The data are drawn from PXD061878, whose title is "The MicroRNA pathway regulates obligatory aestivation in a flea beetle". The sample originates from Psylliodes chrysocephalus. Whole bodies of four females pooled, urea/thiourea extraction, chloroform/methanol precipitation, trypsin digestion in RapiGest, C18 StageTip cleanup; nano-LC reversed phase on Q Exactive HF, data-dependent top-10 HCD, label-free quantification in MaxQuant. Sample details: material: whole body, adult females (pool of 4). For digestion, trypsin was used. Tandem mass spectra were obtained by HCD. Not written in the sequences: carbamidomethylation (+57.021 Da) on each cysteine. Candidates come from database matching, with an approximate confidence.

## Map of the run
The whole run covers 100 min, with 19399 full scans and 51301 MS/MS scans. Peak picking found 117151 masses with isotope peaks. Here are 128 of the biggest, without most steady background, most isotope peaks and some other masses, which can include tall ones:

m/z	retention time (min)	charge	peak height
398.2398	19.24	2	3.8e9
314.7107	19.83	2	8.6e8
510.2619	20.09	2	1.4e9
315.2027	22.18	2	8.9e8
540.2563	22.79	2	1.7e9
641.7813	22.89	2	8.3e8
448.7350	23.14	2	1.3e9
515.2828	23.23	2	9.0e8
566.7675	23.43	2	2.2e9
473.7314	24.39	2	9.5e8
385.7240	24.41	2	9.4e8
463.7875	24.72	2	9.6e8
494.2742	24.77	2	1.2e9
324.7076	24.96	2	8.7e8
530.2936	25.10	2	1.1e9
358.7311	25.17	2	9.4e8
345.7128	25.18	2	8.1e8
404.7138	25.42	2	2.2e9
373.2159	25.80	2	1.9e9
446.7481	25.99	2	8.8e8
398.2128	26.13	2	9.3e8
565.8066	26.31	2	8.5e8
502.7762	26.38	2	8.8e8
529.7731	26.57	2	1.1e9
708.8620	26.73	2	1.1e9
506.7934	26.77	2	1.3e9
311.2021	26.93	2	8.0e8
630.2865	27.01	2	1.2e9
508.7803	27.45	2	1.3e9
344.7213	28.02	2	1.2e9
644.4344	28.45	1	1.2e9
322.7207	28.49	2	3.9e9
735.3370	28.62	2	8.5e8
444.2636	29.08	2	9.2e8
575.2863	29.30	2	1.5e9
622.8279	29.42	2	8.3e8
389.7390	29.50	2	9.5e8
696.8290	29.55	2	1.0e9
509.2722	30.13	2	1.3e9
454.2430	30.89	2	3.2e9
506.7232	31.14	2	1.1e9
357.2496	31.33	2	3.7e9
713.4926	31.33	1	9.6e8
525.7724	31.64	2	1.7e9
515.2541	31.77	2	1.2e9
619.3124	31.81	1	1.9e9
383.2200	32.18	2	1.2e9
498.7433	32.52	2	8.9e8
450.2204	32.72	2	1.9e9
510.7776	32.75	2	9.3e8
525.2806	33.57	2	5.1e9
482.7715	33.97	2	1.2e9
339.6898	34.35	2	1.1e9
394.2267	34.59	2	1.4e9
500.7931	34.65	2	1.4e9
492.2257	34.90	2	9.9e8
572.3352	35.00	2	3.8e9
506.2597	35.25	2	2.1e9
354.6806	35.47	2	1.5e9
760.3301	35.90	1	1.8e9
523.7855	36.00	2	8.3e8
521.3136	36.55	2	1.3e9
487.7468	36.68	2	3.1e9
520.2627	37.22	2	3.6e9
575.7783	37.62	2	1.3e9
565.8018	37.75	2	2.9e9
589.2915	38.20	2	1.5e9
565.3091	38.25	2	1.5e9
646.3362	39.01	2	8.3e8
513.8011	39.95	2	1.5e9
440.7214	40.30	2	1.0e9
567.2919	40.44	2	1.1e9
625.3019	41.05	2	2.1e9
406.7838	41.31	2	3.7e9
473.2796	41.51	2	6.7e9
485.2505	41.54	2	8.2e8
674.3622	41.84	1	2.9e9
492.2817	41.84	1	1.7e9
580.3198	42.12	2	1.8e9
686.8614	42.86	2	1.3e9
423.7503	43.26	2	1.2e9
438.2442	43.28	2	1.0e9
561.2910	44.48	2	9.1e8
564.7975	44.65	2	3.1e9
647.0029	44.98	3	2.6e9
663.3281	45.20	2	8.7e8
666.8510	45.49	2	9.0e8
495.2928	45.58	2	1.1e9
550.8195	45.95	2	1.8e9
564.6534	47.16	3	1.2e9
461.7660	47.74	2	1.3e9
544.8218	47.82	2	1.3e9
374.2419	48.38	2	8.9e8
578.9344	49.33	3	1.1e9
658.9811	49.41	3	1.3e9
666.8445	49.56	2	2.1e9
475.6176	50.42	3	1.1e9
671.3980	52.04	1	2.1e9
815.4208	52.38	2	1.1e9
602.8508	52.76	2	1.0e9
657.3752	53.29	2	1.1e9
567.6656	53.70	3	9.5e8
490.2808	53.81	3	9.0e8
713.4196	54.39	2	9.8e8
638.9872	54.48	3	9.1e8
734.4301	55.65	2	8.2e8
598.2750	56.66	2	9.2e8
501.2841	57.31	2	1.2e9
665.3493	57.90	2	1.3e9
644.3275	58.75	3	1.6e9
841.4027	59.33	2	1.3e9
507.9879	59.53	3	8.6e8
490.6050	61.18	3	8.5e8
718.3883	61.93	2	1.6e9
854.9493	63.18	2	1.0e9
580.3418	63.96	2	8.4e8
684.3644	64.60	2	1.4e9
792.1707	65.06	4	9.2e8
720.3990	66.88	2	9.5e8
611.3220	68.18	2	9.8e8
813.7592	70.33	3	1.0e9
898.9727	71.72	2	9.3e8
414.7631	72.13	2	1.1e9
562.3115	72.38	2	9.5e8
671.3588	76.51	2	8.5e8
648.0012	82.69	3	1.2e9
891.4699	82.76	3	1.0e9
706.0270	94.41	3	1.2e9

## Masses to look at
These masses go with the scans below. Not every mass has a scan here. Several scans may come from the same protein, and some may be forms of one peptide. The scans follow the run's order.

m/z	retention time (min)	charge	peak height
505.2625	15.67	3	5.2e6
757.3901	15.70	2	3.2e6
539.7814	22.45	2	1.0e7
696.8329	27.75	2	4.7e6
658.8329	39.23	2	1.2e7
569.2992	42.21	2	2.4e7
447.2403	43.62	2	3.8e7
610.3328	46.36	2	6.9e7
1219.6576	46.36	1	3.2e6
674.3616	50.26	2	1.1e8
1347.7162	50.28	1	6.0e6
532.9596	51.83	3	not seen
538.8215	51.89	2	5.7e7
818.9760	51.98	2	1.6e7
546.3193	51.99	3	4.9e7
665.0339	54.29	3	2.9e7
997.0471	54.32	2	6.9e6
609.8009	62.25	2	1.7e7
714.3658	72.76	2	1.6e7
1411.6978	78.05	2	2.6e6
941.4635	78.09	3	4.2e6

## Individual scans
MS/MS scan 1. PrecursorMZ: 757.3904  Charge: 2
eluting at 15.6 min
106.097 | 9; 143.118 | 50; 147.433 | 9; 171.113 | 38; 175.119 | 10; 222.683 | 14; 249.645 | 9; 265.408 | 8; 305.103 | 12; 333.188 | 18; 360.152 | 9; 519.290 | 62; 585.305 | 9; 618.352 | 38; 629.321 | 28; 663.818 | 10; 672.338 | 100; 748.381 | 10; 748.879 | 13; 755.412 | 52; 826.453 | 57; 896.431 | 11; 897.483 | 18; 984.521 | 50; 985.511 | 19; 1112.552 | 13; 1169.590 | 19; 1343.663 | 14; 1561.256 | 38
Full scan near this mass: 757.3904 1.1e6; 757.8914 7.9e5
Matches:
1) AVSSGQSAAHVSVSAR - 99%
Source protein: Inter-alpha-trypsin inhibitor heavy chain H4-like (PSYICH_LOCUS13579, A0A9P0D302)
Matched peaks: 143.118 a2, 171.113 b2, 175.119 y1, 333.188 y3, 360.152 int(SSGQ), 519.290 y5, 585.305 y12 2+, 618.352 y6, 663.818 y14-NH3 2+, 672.338 y14 2+, 748.381 precursor-H2O 2+, 748.879 precursor-NH3 2+, 755.412 y7, 826.453 y8, 896.431 b10, 897.483 y9, 984.521 y10, 1169.590 y12, 1343.663 y14

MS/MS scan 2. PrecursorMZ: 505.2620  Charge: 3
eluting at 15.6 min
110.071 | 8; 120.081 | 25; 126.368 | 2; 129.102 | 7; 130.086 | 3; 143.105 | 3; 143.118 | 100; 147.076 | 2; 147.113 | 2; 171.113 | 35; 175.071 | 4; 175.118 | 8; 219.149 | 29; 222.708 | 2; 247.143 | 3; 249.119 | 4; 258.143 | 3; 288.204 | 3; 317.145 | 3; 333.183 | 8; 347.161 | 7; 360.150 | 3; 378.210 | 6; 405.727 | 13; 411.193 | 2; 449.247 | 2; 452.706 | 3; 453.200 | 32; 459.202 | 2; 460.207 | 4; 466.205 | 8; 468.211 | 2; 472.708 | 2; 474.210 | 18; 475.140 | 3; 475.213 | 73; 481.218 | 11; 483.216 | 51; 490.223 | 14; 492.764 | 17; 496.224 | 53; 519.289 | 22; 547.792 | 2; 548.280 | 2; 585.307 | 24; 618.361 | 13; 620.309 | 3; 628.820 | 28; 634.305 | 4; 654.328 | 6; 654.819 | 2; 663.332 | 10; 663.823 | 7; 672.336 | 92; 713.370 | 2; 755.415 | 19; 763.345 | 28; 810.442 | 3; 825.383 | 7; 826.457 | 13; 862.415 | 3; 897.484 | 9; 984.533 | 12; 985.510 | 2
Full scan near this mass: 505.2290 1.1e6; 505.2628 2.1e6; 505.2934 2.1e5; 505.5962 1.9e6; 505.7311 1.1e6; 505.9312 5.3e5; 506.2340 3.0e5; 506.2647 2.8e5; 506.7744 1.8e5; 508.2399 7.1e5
The same neutral mass as scan 1, in a different charge state and at about the same time. Recurring here: that scan's y5, y6, y7, y8, y9, y10, y12 2+ and y14 2+.
Matches:
1) AVSSGQSAAHVSVSAR - 99%
Source protein: Inter-alpha-trypsin inhibitor heavy chain H4-like (PSYICH_LOCUS13579, A0A9P0D302)
Matched peaks: 110.071 imm. H, 143.118 a2, 147.076 int(SS-CO), 171.113 b2, 175.071 int(SS), 175.118 y1, 258.143 b3, 333.183 y3, 360.150 int(SSGQ), 378.210 y7 2+, 449.247 y9 2+, 492.764 y10 2+, 519.289 y5, 547.792 y11-H2O 2+, 548.280 y11-NH3 2+, 585.307 y12 2+, 618.361 y6, 620.309 y13-NH3 2+, 628.820 y13 2+, 663.332 y14-H2O 2+, 663.823 y14-NH3 2+, 672.336 y14 2+, 713.370 y15-NH3 2+, 755.415 y7, 826.457 y8, 897.484 y9, 984.533 y10

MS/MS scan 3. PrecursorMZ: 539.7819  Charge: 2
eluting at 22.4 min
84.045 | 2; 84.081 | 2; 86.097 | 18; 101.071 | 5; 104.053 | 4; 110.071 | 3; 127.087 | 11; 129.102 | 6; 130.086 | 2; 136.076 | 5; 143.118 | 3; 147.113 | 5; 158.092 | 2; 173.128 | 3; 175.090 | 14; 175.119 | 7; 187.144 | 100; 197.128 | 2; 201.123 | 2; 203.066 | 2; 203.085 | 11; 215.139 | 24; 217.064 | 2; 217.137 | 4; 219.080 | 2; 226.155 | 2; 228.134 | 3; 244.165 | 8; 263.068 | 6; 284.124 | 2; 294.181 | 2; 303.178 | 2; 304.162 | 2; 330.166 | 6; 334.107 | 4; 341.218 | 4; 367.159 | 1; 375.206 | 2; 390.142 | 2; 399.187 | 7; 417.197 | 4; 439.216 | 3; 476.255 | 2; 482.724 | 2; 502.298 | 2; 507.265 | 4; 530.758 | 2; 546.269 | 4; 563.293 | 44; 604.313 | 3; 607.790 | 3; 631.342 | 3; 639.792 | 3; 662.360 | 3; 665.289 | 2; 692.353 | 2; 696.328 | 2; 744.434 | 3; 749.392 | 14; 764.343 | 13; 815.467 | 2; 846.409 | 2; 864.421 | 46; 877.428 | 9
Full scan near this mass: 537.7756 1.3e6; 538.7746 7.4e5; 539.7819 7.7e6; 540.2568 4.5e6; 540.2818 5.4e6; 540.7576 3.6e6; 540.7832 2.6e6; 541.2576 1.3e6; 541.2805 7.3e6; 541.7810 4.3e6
Matches:
1) TIDSVPYQR - 99%
Source protein: aralkylamine N-acetyltransferase (PSYICH_LOCUS11427, A0A9P0CZ93)
Matched peaks: 84.045 imm. Q-NH3, 86.097 imm. L/I, 101.071 imm. Q, 136.076 imm. Y, 158.092 y1-NH3, 175.119 y1, 187.144 a2, 197.128 b2-H2O, 203.066 int(DS), 215.139 b2, 303.178 y2, 330.166 b3, 399.187 b4-H2O, 417.197 b4, 546.269 y4-NH3, 563.293 y4, 662.360 y5, 749.392 y6, 846.409 y7-H2O, 864.421 y7
Likely interfering peptide: AMICQTMPK, charge 2, m/z 540.26; its peaks: 147.113 y1, 203.085 b2, 244.165 y2, 375.206 y3, 476.255 y4, 604.313 y5, 764.343 y6, 877.428 y7

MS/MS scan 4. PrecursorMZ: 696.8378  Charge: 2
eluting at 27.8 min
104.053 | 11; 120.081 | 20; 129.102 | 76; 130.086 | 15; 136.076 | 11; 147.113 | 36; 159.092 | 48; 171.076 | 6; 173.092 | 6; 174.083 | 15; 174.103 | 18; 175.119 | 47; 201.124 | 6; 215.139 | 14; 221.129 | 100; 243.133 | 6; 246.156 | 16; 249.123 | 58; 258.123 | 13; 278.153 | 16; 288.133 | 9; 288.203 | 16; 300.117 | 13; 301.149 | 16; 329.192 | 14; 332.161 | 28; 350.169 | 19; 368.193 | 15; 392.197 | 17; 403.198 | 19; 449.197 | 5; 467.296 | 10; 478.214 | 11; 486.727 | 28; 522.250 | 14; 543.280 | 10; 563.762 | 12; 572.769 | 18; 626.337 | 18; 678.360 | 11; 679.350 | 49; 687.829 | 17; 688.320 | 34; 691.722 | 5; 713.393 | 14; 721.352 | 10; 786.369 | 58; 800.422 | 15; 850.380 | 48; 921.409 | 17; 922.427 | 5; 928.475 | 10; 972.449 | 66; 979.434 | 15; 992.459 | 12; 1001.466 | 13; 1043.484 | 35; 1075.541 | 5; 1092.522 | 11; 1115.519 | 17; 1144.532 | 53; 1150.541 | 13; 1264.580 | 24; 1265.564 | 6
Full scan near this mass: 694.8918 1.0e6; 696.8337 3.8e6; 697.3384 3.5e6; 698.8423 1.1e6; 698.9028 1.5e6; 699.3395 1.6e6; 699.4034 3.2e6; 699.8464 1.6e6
Matches:
1) KGDIEESLENMK - 99%
Source protein: aralkylamine N-acetyltransferase (PSYICH_LOCUS11427, A0A9P0CZ93)
Matched peaks: 104.053 imm. M, 129.102 y1-H2O, 130.086 y1-NH3, 147.113 y1, 278.153 y2, 301.149 b3, 392.197 y3, 543.280 b5, 687.829 precursor-H2O 2+, 688.320 precursor-NH3 2+, 721.352 y6, 979.434 y8, 1001.466 b9, 1092.522 y9, 1115.519 b10, 1264.580 y11
Likely interfering peptide: TFTAWCNSHLR, charge 2, m/z 696.83; its peaks: 175.119 y1, 249.123 b2, 288.203 y2, 350.169 b3, 626.337 y5, 786.369 y6, 972.449 y7, 1043.484 y8, 1144.532 y9

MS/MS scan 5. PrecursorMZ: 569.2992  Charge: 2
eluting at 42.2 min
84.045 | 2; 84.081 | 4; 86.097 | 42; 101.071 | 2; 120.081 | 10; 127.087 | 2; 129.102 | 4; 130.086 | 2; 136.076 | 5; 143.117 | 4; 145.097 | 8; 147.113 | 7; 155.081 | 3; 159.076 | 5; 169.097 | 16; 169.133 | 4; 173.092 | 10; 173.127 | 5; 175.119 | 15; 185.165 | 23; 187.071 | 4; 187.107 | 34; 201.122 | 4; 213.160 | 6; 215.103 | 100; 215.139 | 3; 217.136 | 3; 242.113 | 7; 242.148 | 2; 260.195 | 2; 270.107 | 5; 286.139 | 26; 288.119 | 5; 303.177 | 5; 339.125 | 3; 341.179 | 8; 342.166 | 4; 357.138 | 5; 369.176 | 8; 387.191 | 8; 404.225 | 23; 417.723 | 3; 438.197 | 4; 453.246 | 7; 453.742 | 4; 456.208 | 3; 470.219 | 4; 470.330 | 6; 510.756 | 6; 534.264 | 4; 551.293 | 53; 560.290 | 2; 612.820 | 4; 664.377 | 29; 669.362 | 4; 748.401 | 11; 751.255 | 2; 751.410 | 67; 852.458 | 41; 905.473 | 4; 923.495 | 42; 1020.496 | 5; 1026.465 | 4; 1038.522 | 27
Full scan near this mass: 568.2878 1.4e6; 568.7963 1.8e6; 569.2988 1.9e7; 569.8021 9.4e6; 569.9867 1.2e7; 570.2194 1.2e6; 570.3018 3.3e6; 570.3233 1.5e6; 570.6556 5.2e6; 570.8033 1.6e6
Matches:
1) VDATSLFTQR - 99%
Source protein: aralkylamine N-acetyltransferase (PSYICH_LOCUS11427, A0A9P0CZ93)
Matched peaks: 84.045 imm. Q-NH3, 86.097 imm. L/I, 101.071 imm. Q, 120.081 imm. F, 145.097 int(AT-CO), 155.081 int(AT-H2O), 159.076 int(DA-CO), 173.092 int(AT), 173.127 int(SL-CO), 175.119 y1, 187.071 int(DA), 187.107 a2, 201.122 int(SL), 215.103 b2, 270.107 int(DAT-H2O), 286.139 b3, 288.119 int(DAT), 303.177 y2, 369.176 b4-H2O, 387.191 b4, 404.225 y3, 417.723 y7-H2O 2+, 453.246 y8-H2O 2+, 453.742 y8-NH3 2+, 456.208 b5-H2O, 510.756 y9-H2O 2+, 534.264 y4-NH3, 551.293 y4, 560.290 precursor-H2O 2+, 664.377 y5, 751.410 y6, 852.458 y7, 923.495 y8, 1038.522 y9

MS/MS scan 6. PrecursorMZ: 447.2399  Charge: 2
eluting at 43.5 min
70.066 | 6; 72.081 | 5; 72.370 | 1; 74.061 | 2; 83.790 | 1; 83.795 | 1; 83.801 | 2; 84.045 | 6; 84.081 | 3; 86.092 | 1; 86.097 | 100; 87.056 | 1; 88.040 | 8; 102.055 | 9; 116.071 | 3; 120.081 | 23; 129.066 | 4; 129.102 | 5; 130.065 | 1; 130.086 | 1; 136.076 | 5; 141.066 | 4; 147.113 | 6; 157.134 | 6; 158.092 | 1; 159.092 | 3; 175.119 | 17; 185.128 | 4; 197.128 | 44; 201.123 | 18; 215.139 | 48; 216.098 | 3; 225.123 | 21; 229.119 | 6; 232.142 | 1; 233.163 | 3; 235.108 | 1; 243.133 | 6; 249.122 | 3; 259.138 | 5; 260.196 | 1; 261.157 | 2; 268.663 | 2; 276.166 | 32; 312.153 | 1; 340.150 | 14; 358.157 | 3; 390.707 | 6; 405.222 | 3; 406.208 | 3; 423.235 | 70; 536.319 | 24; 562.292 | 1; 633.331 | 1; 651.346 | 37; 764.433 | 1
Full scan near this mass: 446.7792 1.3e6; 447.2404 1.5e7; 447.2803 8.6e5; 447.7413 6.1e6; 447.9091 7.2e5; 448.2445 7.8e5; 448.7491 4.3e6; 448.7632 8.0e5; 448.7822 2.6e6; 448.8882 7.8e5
Matches:
1) ELDLFTR - 99%
Source protein: aralkylamine N-acetyltransferase (PSYICH_LOCUS11427, A0A9P0CZ93)
Matched peaks: 74.061 imm. T, 84.045 imm. E-H2O, 86.097 imm. L/I, 88.040 imm. D, 102.055 a1, 120.081 imm. F, 158.092 y1-NH3, 175.119 y1, 201.123 int(LD-CO), 215.139 a2, 225.123 b2-H2O, 229.119 int(LD), 233.163 int(LF-CO), 243.133 b2, 249.122 int(FT), 259.138 y2-NH3, 261.157 int(LF), 268.663 y4 2+, 276.166 y2, 340.150 b3-H2O, 358.157 b3, 405.222 y3-H2O, 406.208 y3-NH3, 423.235 y3, 536.319 y4, 633.331 y5-H2O, 651.346 y5, 764.433 y6

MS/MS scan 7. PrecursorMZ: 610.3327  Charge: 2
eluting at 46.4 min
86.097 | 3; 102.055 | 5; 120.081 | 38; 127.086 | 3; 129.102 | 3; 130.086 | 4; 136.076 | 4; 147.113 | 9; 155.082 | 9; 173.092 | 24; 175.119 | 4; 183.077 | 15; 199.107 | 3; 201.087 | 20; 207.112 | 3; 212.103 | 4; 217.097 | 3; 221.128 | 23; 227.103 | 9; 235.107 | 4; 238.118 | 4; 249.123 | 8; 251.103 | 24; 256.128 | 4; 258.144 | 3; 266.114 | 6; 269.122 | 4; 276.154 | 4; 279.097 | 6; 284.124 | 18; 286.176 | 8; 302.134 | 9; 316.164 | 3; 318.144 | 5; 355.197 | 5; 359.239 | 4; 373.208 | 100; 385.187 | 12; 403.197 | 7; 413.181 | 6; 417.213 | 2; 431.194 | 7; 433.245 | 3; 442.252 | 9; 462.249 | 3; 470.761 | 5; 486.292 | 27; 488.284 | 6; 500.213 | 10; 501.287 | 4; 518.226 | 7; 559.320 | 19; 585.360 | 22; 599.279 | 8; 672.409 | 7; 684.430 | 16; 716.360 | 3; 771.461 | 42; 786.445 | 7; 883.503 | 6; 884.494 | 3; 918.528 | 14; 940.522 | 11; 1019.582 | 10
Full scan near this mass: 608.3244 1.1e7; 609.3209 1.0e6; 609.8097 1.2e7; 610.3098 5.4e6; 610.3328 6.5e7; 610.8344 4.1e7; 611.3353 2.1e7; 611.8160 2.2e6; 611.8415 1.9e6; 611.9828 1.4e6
Matches:
1) EATFSVVLPEK - 99%
Source protein: Inter-alpha-trypsin inhibitor heavy chain H4-like (PSYICH_LOCUS13579, A0A9P0D302)
Matched peaks: 86.097 imm. L/I, 102.055 a1, 120.081 imm. F, 129.102 y1-H2O, 130.086 y1-NH3, 147.113 y1, 173.092 a2, 183.077 b2-H2O, 199.107 int(PE-CO), 201.087 b2, 207.112 int(FS-CO), 217.097 int(FS-H2O), 221.128 int(TF-CO), 227.103 int(PE), 235.107 int(FS), 249.123 int(TF), 258.144 y2-H2O, 276.154 y2, 284.124 b3-H2O, 286.176 int(SVV), 302.134 b3, 355.197 y3-H2O, 373.208 y3, 431.194 b4-H2O, 433.245 int(FSVV), 486.292 y4, 501.287 y9-H2O 2+, 518.226 b5-H2O, 585.360 y5, 684.430 y6, 716.360 b7-H2O, 771.461 y7, 918.528 y8, 1019.582 y9

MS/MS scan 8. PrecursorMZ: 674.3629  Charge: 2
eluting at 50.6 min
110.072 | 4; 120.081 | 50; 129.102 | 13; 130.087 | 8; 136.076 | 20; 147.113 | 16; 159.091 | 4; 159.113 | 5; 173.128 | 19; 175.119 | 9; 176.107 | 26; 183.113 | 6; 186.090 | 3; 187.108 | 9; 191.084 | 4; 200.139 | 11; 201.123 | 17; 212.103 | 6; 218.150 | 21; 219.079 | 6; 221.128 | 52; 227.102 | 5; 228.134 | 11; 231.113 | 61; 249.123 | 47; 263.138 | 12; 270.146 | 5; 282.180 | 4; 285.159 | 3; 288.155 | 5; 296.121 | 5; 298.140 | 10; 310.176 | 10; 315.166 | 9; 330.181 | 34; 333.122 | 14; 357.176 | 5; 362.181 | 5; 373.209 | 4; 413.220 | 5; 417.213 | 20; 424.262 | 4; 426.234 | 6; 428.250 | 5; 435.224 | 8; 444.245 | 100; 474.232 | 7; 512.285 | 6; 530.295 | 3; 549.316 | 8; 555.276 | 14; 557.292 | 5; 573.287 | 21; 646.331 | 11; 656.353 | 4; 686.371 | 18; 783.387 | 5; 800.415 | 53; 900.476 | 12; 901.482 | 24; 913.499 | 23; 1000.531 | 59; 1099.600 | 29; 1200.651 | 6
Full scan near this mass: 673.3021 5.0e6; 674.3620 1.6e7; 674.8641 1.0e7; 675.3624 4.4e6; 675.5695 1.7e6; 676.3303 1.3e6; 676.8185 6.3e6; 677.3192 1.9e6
Matches:
1) FTVSINIEPEAK - 99%
Source protein: Inter-alpha-trypsin inhibitor heavy chain H4-like (PSYICH_LOCUS13579, A0A9P0D302)
Matched peaks: 120.081 imm. F, 129.102 y1-H2O, 130.087 y1-NH3, 147.113 y1, 159.113 int(VS-CO), 187.108 int(VS), 200.139 y2-H2O, 201.123 y2-NH3, 218.150 y2, 221.128 a2, 227.102 int(EP), 228.134 int(IN), 231.113 b2-H2O, 249.123 b2, 270.146 int(TVS-H2O), 288.155 int(TVS), 298.140 int(PEA), 315.166 int(SIN), 330.181 b3-H2O, 357.176 int(NIE), 417.213 b4-H2O, 426.234 y4-H2O, 428.250 int(SINI), 435.224 b4, 444.245 y4, 530.295 b5-H2O, 555.276 y5-H2O, 573.287 y5, 686.371 y6, 783.387 y7-NH3, 800.415 y7, 913.499 y8, 1000.531 y9, 1099.600 y10, 1200.651 y11

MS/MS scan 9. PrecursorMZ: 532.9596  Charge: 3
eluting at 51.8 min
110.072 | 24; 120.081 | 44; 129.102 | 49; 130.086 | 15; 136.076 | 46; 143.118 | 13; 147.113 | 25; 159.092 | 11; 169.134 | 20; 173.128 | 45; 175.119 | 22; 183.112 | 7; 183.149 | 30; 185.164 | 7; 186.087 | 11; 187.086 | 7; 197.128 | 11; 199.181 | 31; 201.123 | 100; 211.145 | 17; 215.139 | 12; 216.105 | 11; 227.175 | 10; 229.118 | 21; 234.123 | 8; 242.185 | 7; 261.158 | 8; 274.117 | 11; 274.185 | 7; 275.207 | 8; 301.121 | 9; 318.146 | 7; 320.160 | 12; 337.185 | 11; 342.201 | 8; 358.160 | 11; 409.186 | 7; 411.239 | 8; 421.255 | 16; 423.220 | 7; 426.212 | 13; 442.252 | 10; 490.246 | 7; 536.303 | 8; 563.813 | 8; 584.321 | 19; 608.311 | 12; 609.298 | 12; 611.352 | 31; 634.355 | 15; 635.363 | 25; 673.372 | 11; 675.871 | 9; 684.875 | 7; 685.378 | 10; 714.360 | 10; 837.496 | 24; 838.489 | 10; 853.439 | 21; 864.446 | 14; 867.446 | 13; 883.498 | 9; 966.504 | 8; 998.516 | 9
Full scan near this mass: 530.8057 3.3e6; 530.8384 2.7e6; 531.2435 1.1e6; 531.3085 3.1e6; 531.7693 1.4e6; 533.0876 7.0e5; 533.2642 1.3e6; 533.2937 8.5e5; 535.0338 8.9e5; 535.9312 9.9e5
Matches:
1) DIEIKDPIHIFEK - 99%
Source protein: pyridoxal 5'-phosphate synthase (PSYICH_LOCUS111, A0A9P0CEM5)
Matched peaks: 110.072 imm. H, 120.081 imm. F, 129.102 y1-H2O, 130.086 y1-NH3, 147.113 y1, 201.123 a2, 229.118 b2, 337.185 y5 2+, 358.160 b3, 423.220 y3, 442.252 y7 2+, 536.303 y4, 563.813 y9 2+, 611.352 y10-H2O 2+, 673.372 y5, 675.871 y11-H2O 2+, 684.875 y11 2+, 685.378 y11 2+ 13C, 714.360 b6, 883.498 y7, 998.516 y8

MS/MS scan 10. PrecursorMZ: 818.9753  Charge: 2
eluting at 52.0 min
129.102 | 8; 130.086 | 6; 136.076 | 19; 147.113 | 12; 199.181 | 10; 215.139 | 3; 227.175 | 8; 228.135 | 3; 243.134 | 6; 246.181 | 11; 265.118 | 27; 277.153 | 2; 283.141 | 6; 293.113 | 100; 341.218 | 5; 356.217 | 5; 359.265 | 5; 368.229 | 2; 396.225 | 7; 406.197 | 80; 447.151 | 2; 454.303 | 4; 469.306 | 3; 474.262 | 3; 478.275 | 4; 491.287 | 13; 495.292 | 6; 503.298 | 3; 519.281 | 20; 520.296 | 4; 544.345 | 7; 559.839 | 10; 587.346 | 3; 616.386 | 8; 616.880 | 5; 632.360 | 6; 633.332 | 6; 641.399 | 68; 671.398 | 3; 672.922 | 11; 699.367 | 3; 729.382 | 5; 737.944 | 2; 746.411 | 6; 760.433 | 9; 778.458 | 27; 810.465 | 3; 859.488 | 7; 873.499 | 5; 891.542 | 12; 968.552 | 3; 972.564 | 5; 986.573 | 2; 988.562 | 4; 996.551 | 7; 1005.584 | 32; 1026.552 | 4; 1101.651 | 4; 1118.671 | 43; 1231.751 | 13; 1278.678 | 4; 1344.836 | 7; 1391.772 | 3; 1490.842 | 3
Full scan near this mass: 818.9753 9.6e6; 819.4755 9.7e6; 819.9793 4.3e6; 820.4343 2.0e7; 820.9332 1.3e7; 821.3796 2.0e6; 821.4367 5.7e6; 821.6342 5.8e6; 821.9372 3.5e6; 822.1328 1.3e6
Matches:
1) YELILNIHPGQIVK - 99%
Source protein: Inter-alpha-trypsin inhibitor heavy chain H4-like (PSYICH_LOCUS13579, A0A9P0D302)
Matched peaks: 129.102 y1-H2O, 130.086 y1-NH3, 136.076 imm. Y, 147.113 y1, 199.181 int(LI-CO), 215.139 int(EL-CO), 227.175 int(LI), 228.135 int(LN), 243.134 int(EL), 246.181 y2, 265.118 a2, 283.141 int(PGQ), 293.113 b2, 341.218 int(ILN), 356.217 int(ELI), 359.265 y3, 396.225 int(PGQI), 406.197 b3, 454.303 int(LILN), 469.306 int(ELIL), 478.275 int(LNIH), 491.287 a4, 495.292 int(PGQIV), 503.298 y9 2+, 519.281 b4, 544.345 y5, 559.839 y10 2+, 616.386 y11 2+, 632.360 b5, 641.399 y6, 672.922 y12 2+, 729.382 b6-NH3, 746.411 b6, 778.458 y7, 810.465 precursor-NH3 2+, 859.488 b7, 891.542 y8, 968.552 a8, 988.562 y9-NH3, 996.551 b8, 1005.584 y9, 1101.651 y10-NH3, 1118.671 y10, 1231.751 y11, 1278.678 b11, 1344.836 y12, 1391.772 b12, 1490.842 b13

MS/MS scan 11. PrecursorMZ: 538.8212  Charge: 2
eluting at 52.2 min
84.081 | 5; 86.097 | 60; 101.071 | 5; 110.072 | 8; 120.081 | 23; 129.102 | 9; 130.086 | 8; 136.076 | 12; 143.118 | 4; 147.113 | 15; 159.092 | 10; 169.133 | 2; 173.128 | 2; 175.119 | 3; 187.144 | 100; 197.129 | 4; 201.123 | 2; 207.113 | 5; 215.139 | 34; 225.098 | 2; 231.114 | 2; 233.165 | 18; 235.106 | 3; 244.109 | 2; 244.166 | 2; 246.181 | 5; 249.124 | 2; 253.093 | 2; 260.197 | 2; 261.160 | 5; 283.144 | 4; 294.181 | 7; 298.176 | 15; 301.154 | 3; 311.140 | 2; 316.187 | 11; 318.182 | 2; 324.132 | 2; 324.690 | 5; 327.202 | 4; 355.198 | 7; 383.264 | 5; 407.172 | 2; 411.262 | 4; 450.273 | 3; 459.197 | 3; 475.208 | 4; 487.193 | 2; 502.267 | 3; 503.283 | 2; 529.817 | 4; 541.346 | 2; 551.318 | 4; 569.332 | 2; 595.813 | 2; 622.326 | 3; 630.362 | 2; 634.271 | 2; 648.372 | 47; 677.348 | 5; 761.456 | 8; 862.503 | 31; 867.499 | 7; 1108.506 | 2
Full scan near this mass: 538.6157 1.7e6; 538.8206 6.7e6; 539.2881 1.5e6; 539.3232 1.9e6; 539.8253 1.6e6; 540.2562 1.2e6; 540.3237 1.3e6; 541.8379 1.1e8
Matches:
1) TLTLPTGVFK - 99%
Source protein: a variant or close relative of Inter-alpha-trypsin inhibitor heavy chain H4-like (PSYICH_LOCUS13579, A0A9P0D302)
Matched peaks: 84.081 imm. K-NH3, 86.097 imm. L/I, 120.081 imm. F, 129.102 y1-H2O, 130.086 y1-NH3, 147.113 y1, 187.144 a2, 197.129 b2-H2O, 215.139 b2, 294.181 y2, 298.176 b3-H2O, 316.187 b3, 324.690 y6 2+, 355.198 int(PTGV), 411.262 b4-H2O, 450.273 y4, 502.267 int(PTGVF), 529.817 precursor-H2O 2+, 551.318 y5, 630.362 y6-H2O, 648.372 y6, 761.456 y7, 862.503 y8

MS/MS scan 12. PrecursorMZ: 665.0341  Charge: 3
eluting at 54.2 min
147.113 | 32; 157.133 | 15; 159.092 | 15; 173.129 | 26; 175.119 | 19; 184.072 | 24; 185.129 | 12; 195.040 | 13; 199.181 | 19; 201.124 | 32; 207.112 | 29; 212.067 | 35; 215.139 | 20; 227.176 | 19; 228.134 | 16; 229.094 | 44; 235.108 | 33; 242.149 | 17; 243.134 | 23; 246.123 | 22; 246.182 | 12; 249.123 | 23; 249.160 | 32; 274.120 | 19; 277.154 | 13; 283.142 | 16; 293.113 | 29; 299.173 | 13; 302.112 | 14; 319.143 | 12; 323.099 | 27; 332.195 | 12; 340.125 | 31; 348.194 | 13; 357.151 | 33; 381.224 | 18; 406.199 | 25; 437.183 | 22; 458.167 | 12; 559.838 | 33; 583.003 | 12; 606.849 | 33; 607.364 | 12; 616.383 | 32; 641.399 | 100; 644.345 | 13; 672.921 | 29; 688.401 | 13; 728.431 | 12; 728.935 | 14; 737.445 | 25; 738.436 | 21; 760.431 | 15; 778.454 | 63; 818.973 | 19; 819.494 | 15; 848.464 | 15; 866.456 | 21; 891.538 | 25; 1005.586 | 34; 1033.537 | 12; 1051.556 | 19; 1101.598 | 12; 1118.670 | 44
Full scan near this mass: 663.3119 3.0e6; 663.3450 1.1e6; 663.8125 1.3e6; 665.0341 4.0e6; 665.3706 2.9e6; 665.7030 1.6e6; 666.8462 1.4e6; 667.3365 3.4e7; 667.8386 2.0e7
Compared with scan 10, this peptide measures about 356.14 Da heavier. Recurring here: that scan's y6, y7, y8, y9, y10, y10 2+, y11 2+ and y12 2+.
Matches:
1) NNQYELILNIHPGQIVK - 99%
Source protein: Inter-alpha-trypsin inhibitor heavy chain H4-like (PSYICH_LOCUS13579, A0A9P0D302)
Matched peaks: 147.113 y1, 199.181 int(LI-CO), 212.067 b2-NH3, 215.139 int(EL-CO), 227.176 int(LI), 228.134 int(LN), 229.094 b2, 242.149 int(QI), 243.134 int(EL), 246.182 y2, 283.142 int(PGQ), 293.113 int(YE), 299.173 int(GQI), 340.125 b3-NH3, 357.151 b3, 381.224 y7-NH3 2+, 406.199 int(YEL), 559.838 y10 2+, 616.383 y11 2+, 641.399 y6, 672.921 y12 2+, 728.431 y13-H2O 2+, 728.935 y13-NH3 2+, 737.445 y13 2+, 778.454 y7, 818.973 y14 2+, 891.538 y8, 1005.586 y9, 1118.670 y10

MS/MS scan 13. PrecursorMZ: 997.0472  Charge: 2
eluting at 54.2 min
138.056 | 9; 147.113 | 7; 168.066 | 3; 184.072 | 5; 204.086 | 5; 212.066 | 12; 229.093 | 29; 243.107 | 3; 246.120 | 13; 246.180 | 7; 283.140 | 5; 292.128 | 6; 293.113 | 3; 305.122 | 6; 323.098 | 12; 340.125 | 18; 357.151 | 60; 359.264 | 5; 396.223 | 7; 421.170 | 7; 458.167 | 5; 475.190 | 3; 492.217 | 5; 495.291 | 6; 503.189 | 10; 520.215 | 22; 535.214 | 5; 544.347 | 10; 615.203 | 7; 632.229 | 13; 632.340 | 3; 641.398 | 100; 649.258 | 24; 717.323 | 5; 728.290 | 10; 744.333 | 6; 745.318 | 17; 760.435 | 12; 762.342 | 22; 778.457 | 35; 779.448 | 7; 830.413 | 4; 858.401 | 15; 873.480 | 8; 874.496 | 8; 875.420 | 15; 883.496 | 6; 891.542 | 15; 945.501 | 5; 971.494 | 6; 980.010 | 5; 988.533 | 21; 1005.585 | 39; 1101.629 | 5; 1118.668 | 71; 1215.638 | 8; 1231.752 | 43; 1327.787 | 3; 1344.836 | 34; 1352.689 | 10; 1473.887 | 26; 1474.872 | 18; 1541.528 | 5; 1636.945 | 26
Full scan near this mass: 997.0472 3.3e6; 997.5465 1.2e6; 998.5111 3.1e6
The same neutral mass as scan 12, at another charge and at about the same time. Recurring here: that scan's b3, y1, y2, y6, y7, y8, y9 and y10.
Matches:
1) NNQYELILNIHPGQIVK - 99%
Source protein: Inter-alpha-trypsin inhibitor heavy chain H4-like (PSYICH_LOCUS13579, A0A9P0D302)
Matched peaks: 147.113 y1, 212.066 b2-NH3, 229.093 b2, 243.107 int(NQ), 246.180 y2, 283.140 int(PGQ), 292.128 int(QY), 293.113 int(YE), 340.125 b3-NH3, 357.151 b3, 359.264 y3, 396.223 int(PGQI), 421.170 int(QYE), 492.217 a4, 495.291 int(PGQIV), 503.189 b4-NH3, 520.215 b4, 535.214 int(NQYE), 544.347 y5, 632.229 b5-NH3, 641.398 y6, 649.258 b5, 744.333 b6-H2O, 745.318 b6-NH3, 762.342 b6, 778.457 y7, 858.401 b7-NH3, 874.496 y15-NH3 2+, 875.420 b7, 891.542 y8, 988.533 precursor-NH3 2+, 1005.585 y9, 1118.668 y10, 1215.638 b10, 1231.752 y11, 1344.836 y12, 1352.689 b11, 1473.887 y13, 1636.945 y14

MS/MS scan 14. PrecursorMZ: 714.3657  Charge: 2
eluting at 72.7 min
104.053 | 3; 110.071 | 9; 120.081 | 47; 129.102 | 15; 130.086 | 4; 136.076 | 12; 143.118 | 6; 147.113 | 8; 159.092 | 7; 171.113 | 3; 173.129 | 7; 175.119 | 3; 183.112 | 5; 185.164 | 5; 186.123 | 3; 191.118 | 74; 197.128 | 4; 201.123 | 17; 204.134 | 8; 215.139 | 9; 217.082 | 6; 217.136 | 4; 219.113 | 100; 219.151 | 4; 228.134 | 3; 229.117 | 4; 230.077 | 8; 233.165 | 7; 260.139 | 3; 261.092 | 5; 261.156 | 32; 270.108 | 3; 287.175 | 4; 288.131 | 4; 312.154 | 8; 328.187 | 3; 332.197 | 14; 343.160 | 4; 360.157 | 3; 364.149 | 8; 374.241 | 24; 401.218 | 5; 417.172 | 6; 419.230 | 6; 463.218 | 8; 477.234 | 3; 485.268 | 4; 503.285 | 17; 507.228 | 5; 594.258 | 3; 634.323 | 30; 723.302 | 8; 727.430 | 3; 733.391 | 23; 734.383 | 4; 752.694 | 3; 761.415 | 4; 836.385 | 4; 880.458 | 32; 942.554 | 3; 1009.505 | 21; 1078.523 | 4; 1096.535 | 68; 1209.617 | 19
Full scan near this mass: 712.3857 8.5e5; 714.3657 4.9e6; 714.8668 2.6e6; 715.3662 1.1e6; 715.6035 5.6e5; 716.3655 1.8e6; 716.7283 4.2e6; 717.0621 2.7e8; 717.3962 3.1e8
Matches:
1) AFISEFVMEIGGK - 99%
Source protein: Inter-alpha-trypsin inhibitor heavy chain H4-like (PSYICH_LOCUS13579, A0A9P0D302)
Matched peaks: 104.053 imm. M, 120.081 imm. F, 129.102 y1-H2O, 130.086 y1-NH3, 143.118 int(IG-CO), 147.113 y1, 171.113 int(IG), 173.129 int(IS-CO), 183.112 int(IS-H2O), 186.123 y2-H2O, 191.118 a2, 201.123 int(IS), 204.134 y2, 217.082 int(SE), 219.113 b2, 228.134 int(IGG), 261.092 int(ME), 261.156 y3, 332.197 b3, 360.157 int(VME), 364.149 int(SEF), 374.241 y4, 401.218 b4-H2O, 419.230 b4, 463.218 int(SEFV), 477.234 int(FISE), 485.268 y5-H2O, 503.285 y5, 507.228 int(EFVM), 634.323 y6, 733.391 y7, 880.458 y8, 1009.505 y9, 1078.523 y10-H2O, 1096.535 y10, 1209.617 y11

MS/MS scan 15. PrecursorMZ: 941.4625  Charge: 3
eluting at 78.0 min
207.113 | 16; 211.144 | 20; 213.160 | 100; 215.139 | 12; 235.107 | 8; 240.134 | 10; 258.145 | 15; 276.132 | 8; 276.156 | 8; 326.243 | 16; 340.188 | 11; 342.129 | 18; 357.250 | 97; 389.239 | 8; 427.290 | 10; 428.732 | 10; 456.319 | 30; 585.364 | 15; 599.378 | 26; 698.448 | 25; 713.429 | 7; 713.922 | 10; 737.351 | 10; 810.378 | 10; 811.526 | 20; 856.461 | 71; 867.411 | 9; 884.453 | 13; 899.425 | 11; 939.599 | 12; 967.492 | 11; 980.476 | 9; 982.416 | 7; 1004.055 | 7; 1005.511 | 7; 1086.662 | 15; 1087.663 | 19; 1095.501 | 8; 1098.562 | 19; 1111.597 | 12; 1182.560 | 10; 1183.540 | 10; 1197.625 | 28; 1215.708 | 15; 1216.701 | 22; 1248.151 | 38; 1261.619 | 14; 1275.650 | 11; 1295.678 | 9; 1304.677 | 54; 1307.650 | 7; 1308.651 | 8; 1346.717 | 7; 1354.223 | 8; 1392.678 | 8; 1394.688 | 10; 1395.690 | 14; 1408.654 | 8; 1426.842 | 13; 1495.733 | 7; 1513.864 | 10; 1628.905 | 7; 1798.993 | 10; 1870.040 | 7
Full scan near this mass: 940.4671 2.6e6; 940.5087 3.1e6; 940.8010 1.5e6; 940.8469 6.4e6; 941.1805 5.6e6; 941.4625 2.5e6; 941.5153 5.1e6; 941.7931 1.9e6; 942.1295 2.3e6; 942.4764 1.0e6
Matches:
1) SFPDEPLNASVGLSFYNQPCPLLEK - 90%
Source protein: aralkylamine N-acetyltransferase (PSYICH_LOCUS11427, A0A9P0CZ93)
Matched peaks: 207.113 a2, 235.107 b2, 258.145 y2-H2O, 276.156 y2, 389.239 y3, 428.732 y7 2+, 599.378 y5, 856.461 y7, 967.492 y8-NH3, 1098.562 y9, 1261.619 y10, 1495.733 y12

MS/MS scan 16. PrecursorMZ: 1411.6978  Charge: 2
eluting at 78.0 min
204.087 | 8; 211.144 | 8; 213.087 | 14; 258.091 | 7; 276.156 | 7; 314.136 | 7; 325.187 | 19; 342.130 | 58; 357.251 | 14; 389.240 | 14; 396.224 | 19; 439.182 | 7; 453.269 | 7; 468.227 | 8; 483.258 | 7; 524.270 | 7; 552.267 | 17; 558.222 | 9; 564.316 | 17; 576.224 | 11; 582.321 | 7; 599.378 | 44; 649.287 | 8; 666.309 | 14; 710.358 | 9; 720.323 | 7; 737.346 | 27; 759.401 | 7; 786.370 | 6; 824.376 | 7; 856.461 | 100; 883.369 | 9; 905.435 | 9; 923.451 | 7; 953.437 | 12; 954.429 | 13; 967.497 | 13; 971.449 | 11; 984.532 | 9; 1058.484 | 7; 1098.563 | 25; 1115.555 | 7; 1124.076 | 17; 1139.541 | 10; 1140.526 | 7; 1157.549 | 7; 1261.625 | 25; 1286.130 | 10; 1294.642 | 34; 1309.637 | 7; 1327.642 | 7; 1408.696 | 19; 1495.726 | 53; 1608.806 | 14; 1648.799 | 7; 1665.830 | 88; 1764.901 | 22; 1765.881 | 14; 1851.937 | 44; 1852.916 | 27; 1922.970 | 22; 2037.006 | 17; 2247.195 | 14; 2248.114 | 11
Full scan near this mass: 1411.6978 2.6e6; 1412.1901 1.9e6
The same neutral mass as scan 15, in a different charge state and at about the same time. The peaks in common include scan 15's y2, y3, y5, y7, y9, y10 and y12.
Matches:
1) SFPDEPLNASVGLSFYNQPCPLLEK - 90%
Source protein: aralkylamine N-acetyltransferase (PSYICH_LOCUS11427, A0A9P0CZ93)
Matched peaks: 211.144 int(PL), 213.087 int(PD), 258.091 int(PC), 276.156 y2, 325.187 int(PLN), 342.130 int(PDE), 389.240 y3, 396.224 int(PLNA), 439.182 int(PDEP), 453.269 int(PLLE), 468.227 int(PCPL), 483.258 int(PLNAS), 552.267 int(PDEPL), 558.222 b5-H2O, 576.224 b5, 582.321 int(PLNASV), 599.378 y5, 666.309 int(PDEPLN), 710.358 int(PCPLLE), 759.401 y6, 786.370 b7, 856.461 y7, 953.437 b9-H2O, 954.429 b9-NH3, 967.497 y8-NH3, 971.449 b9, 1058.484 b10, 1098.563 y9, 1115.555 y20-NH3 2+, 1124.076 y20 2+, 1139.541 b11-H2O, 1140.526 b11-NH3, 1157.549 b11, 1261.625 y10, 1286.130 y23-NH3 2+, 1294.642 y23 2+, 1309.637 b13-H2O, 1327.642 b13, 1408.696 y11, 1495.726 y12, 1608.806 y13, 1648.799 y14-NH3, 1665.830 y14, 1764.901 y15, 1851.937 y16, 1922.970 y17, 2037.006 y18

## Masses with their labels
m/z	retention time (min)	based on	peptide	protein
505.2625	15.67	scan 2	AVSSGQSAAHVSVSAR	Inter-alpha-trypsin inhibitor heavy chain H4-like (A0A9P0D302)
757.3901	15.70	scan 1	AVSSGQSAAHVSVSAR	Inter-alpha-trypsin inhibitor heavy chain H4-like (A0A9P0D302)
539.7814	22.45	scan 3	TIDSVPYQR	aralkylamine N-acetyltransferase (A0A9P0CZ93)
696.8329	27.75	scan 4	KGDIEESLENMK	aralkylamine N-acetyltransferase (A0A9P0CZ93)
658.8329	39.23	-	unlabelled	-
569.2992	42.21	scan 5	VDATSLFTQR	aralkylamine N-acetyltransferase (A0A9P0CZ93)
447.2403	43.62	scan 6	ELDLFTR	aralkylamine N-acetyltransferase (A0A9P0CZ93)
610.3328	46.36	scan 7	EATFSVVLPEK	Inter-alpha-trypsin inhibitor heavy chain H4-like (A0A9P0D302)
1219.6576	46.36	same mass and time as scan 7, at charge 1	EATFSVVLPEK	Inter-alpha-trypsin inhibitor heavy chain H4-like (A0A9P0D302)
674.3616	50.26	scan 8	FTVSINIEPEAK	Inter-alpha-trypsin inhibitor heavy chain H4-like (A0A9P0D302)
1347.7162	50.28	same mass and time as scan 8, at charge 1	FTVSINIEPEAK	Inter-alpha-trypsin inhibitor heavy chain H4-like (A0A9P0D302)
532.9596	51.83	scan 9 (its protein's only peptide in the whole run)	DIEIKDPIHIFEK	pyridoxal 5'-phosphate synthase (A0A9P0CEM5) (rests on one peptide)
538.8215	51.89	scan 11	TLTLPTGVFK	a variant or close relative of Inter-alpha-trypsin inhibitor heavy chain H4-like (A0A9P0D302)
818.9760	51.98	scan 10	YELILNIHPGQIVK	Inter-alpha-trypsin inhibitor heavy chain H4-like (A0A9P0D302)
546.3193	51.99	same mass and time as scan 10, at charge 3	YELILNIHPGQIVK	Inter-alpha-trypsin inhibitor heavy chain H4-like (A0A9P0D302)
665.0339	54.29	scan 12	NNQYELILNIHPGQIVK	Inter-alpha-trypsin inhibitor heavy chain H4-like (A0A9P0D302)
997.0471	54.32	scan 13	NNQYELILNIHPGQIVK	Inter-alpha-trypsin inhibitor heavy chain H4-like (A0A9P0D302)
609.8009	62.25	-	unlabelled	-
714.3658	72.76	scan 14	AFISEFVMEIGGK	Inter-alpha-trypsin inhibitor heavy chain H4-like (A0A9P0D302)
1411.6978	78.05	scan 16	SFPDEPLNASVGLSFYNQPCPLLEK	aralkylamine N-acetyltransferase (A0A9P0CZ93)
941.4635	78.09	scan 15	SFPDEPLNASVGLSFYNQPCPLLEK	aralkylamine N-acetyltransferase (A0A9P0CZ93)

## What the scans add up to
- Scans 1, 2, 7, 8, 10, 11, 12, 13 and 14: 7 peptides of Inter-alpha-trypsin inhibitor heavy chain H4-like (PSYICH_LOCUS13579, A0A9P0D302) or of its close relatives.
- Scans 3, 4, 5, 6, 15 and 16: 5 peptides of aralkylamine N-acetyltransferase (PSYICH_LOCUS11427, A0A9P0CZ93). These scans cover residues 27-51, 84-104, 115-121 and 166-175 of its 225 residues.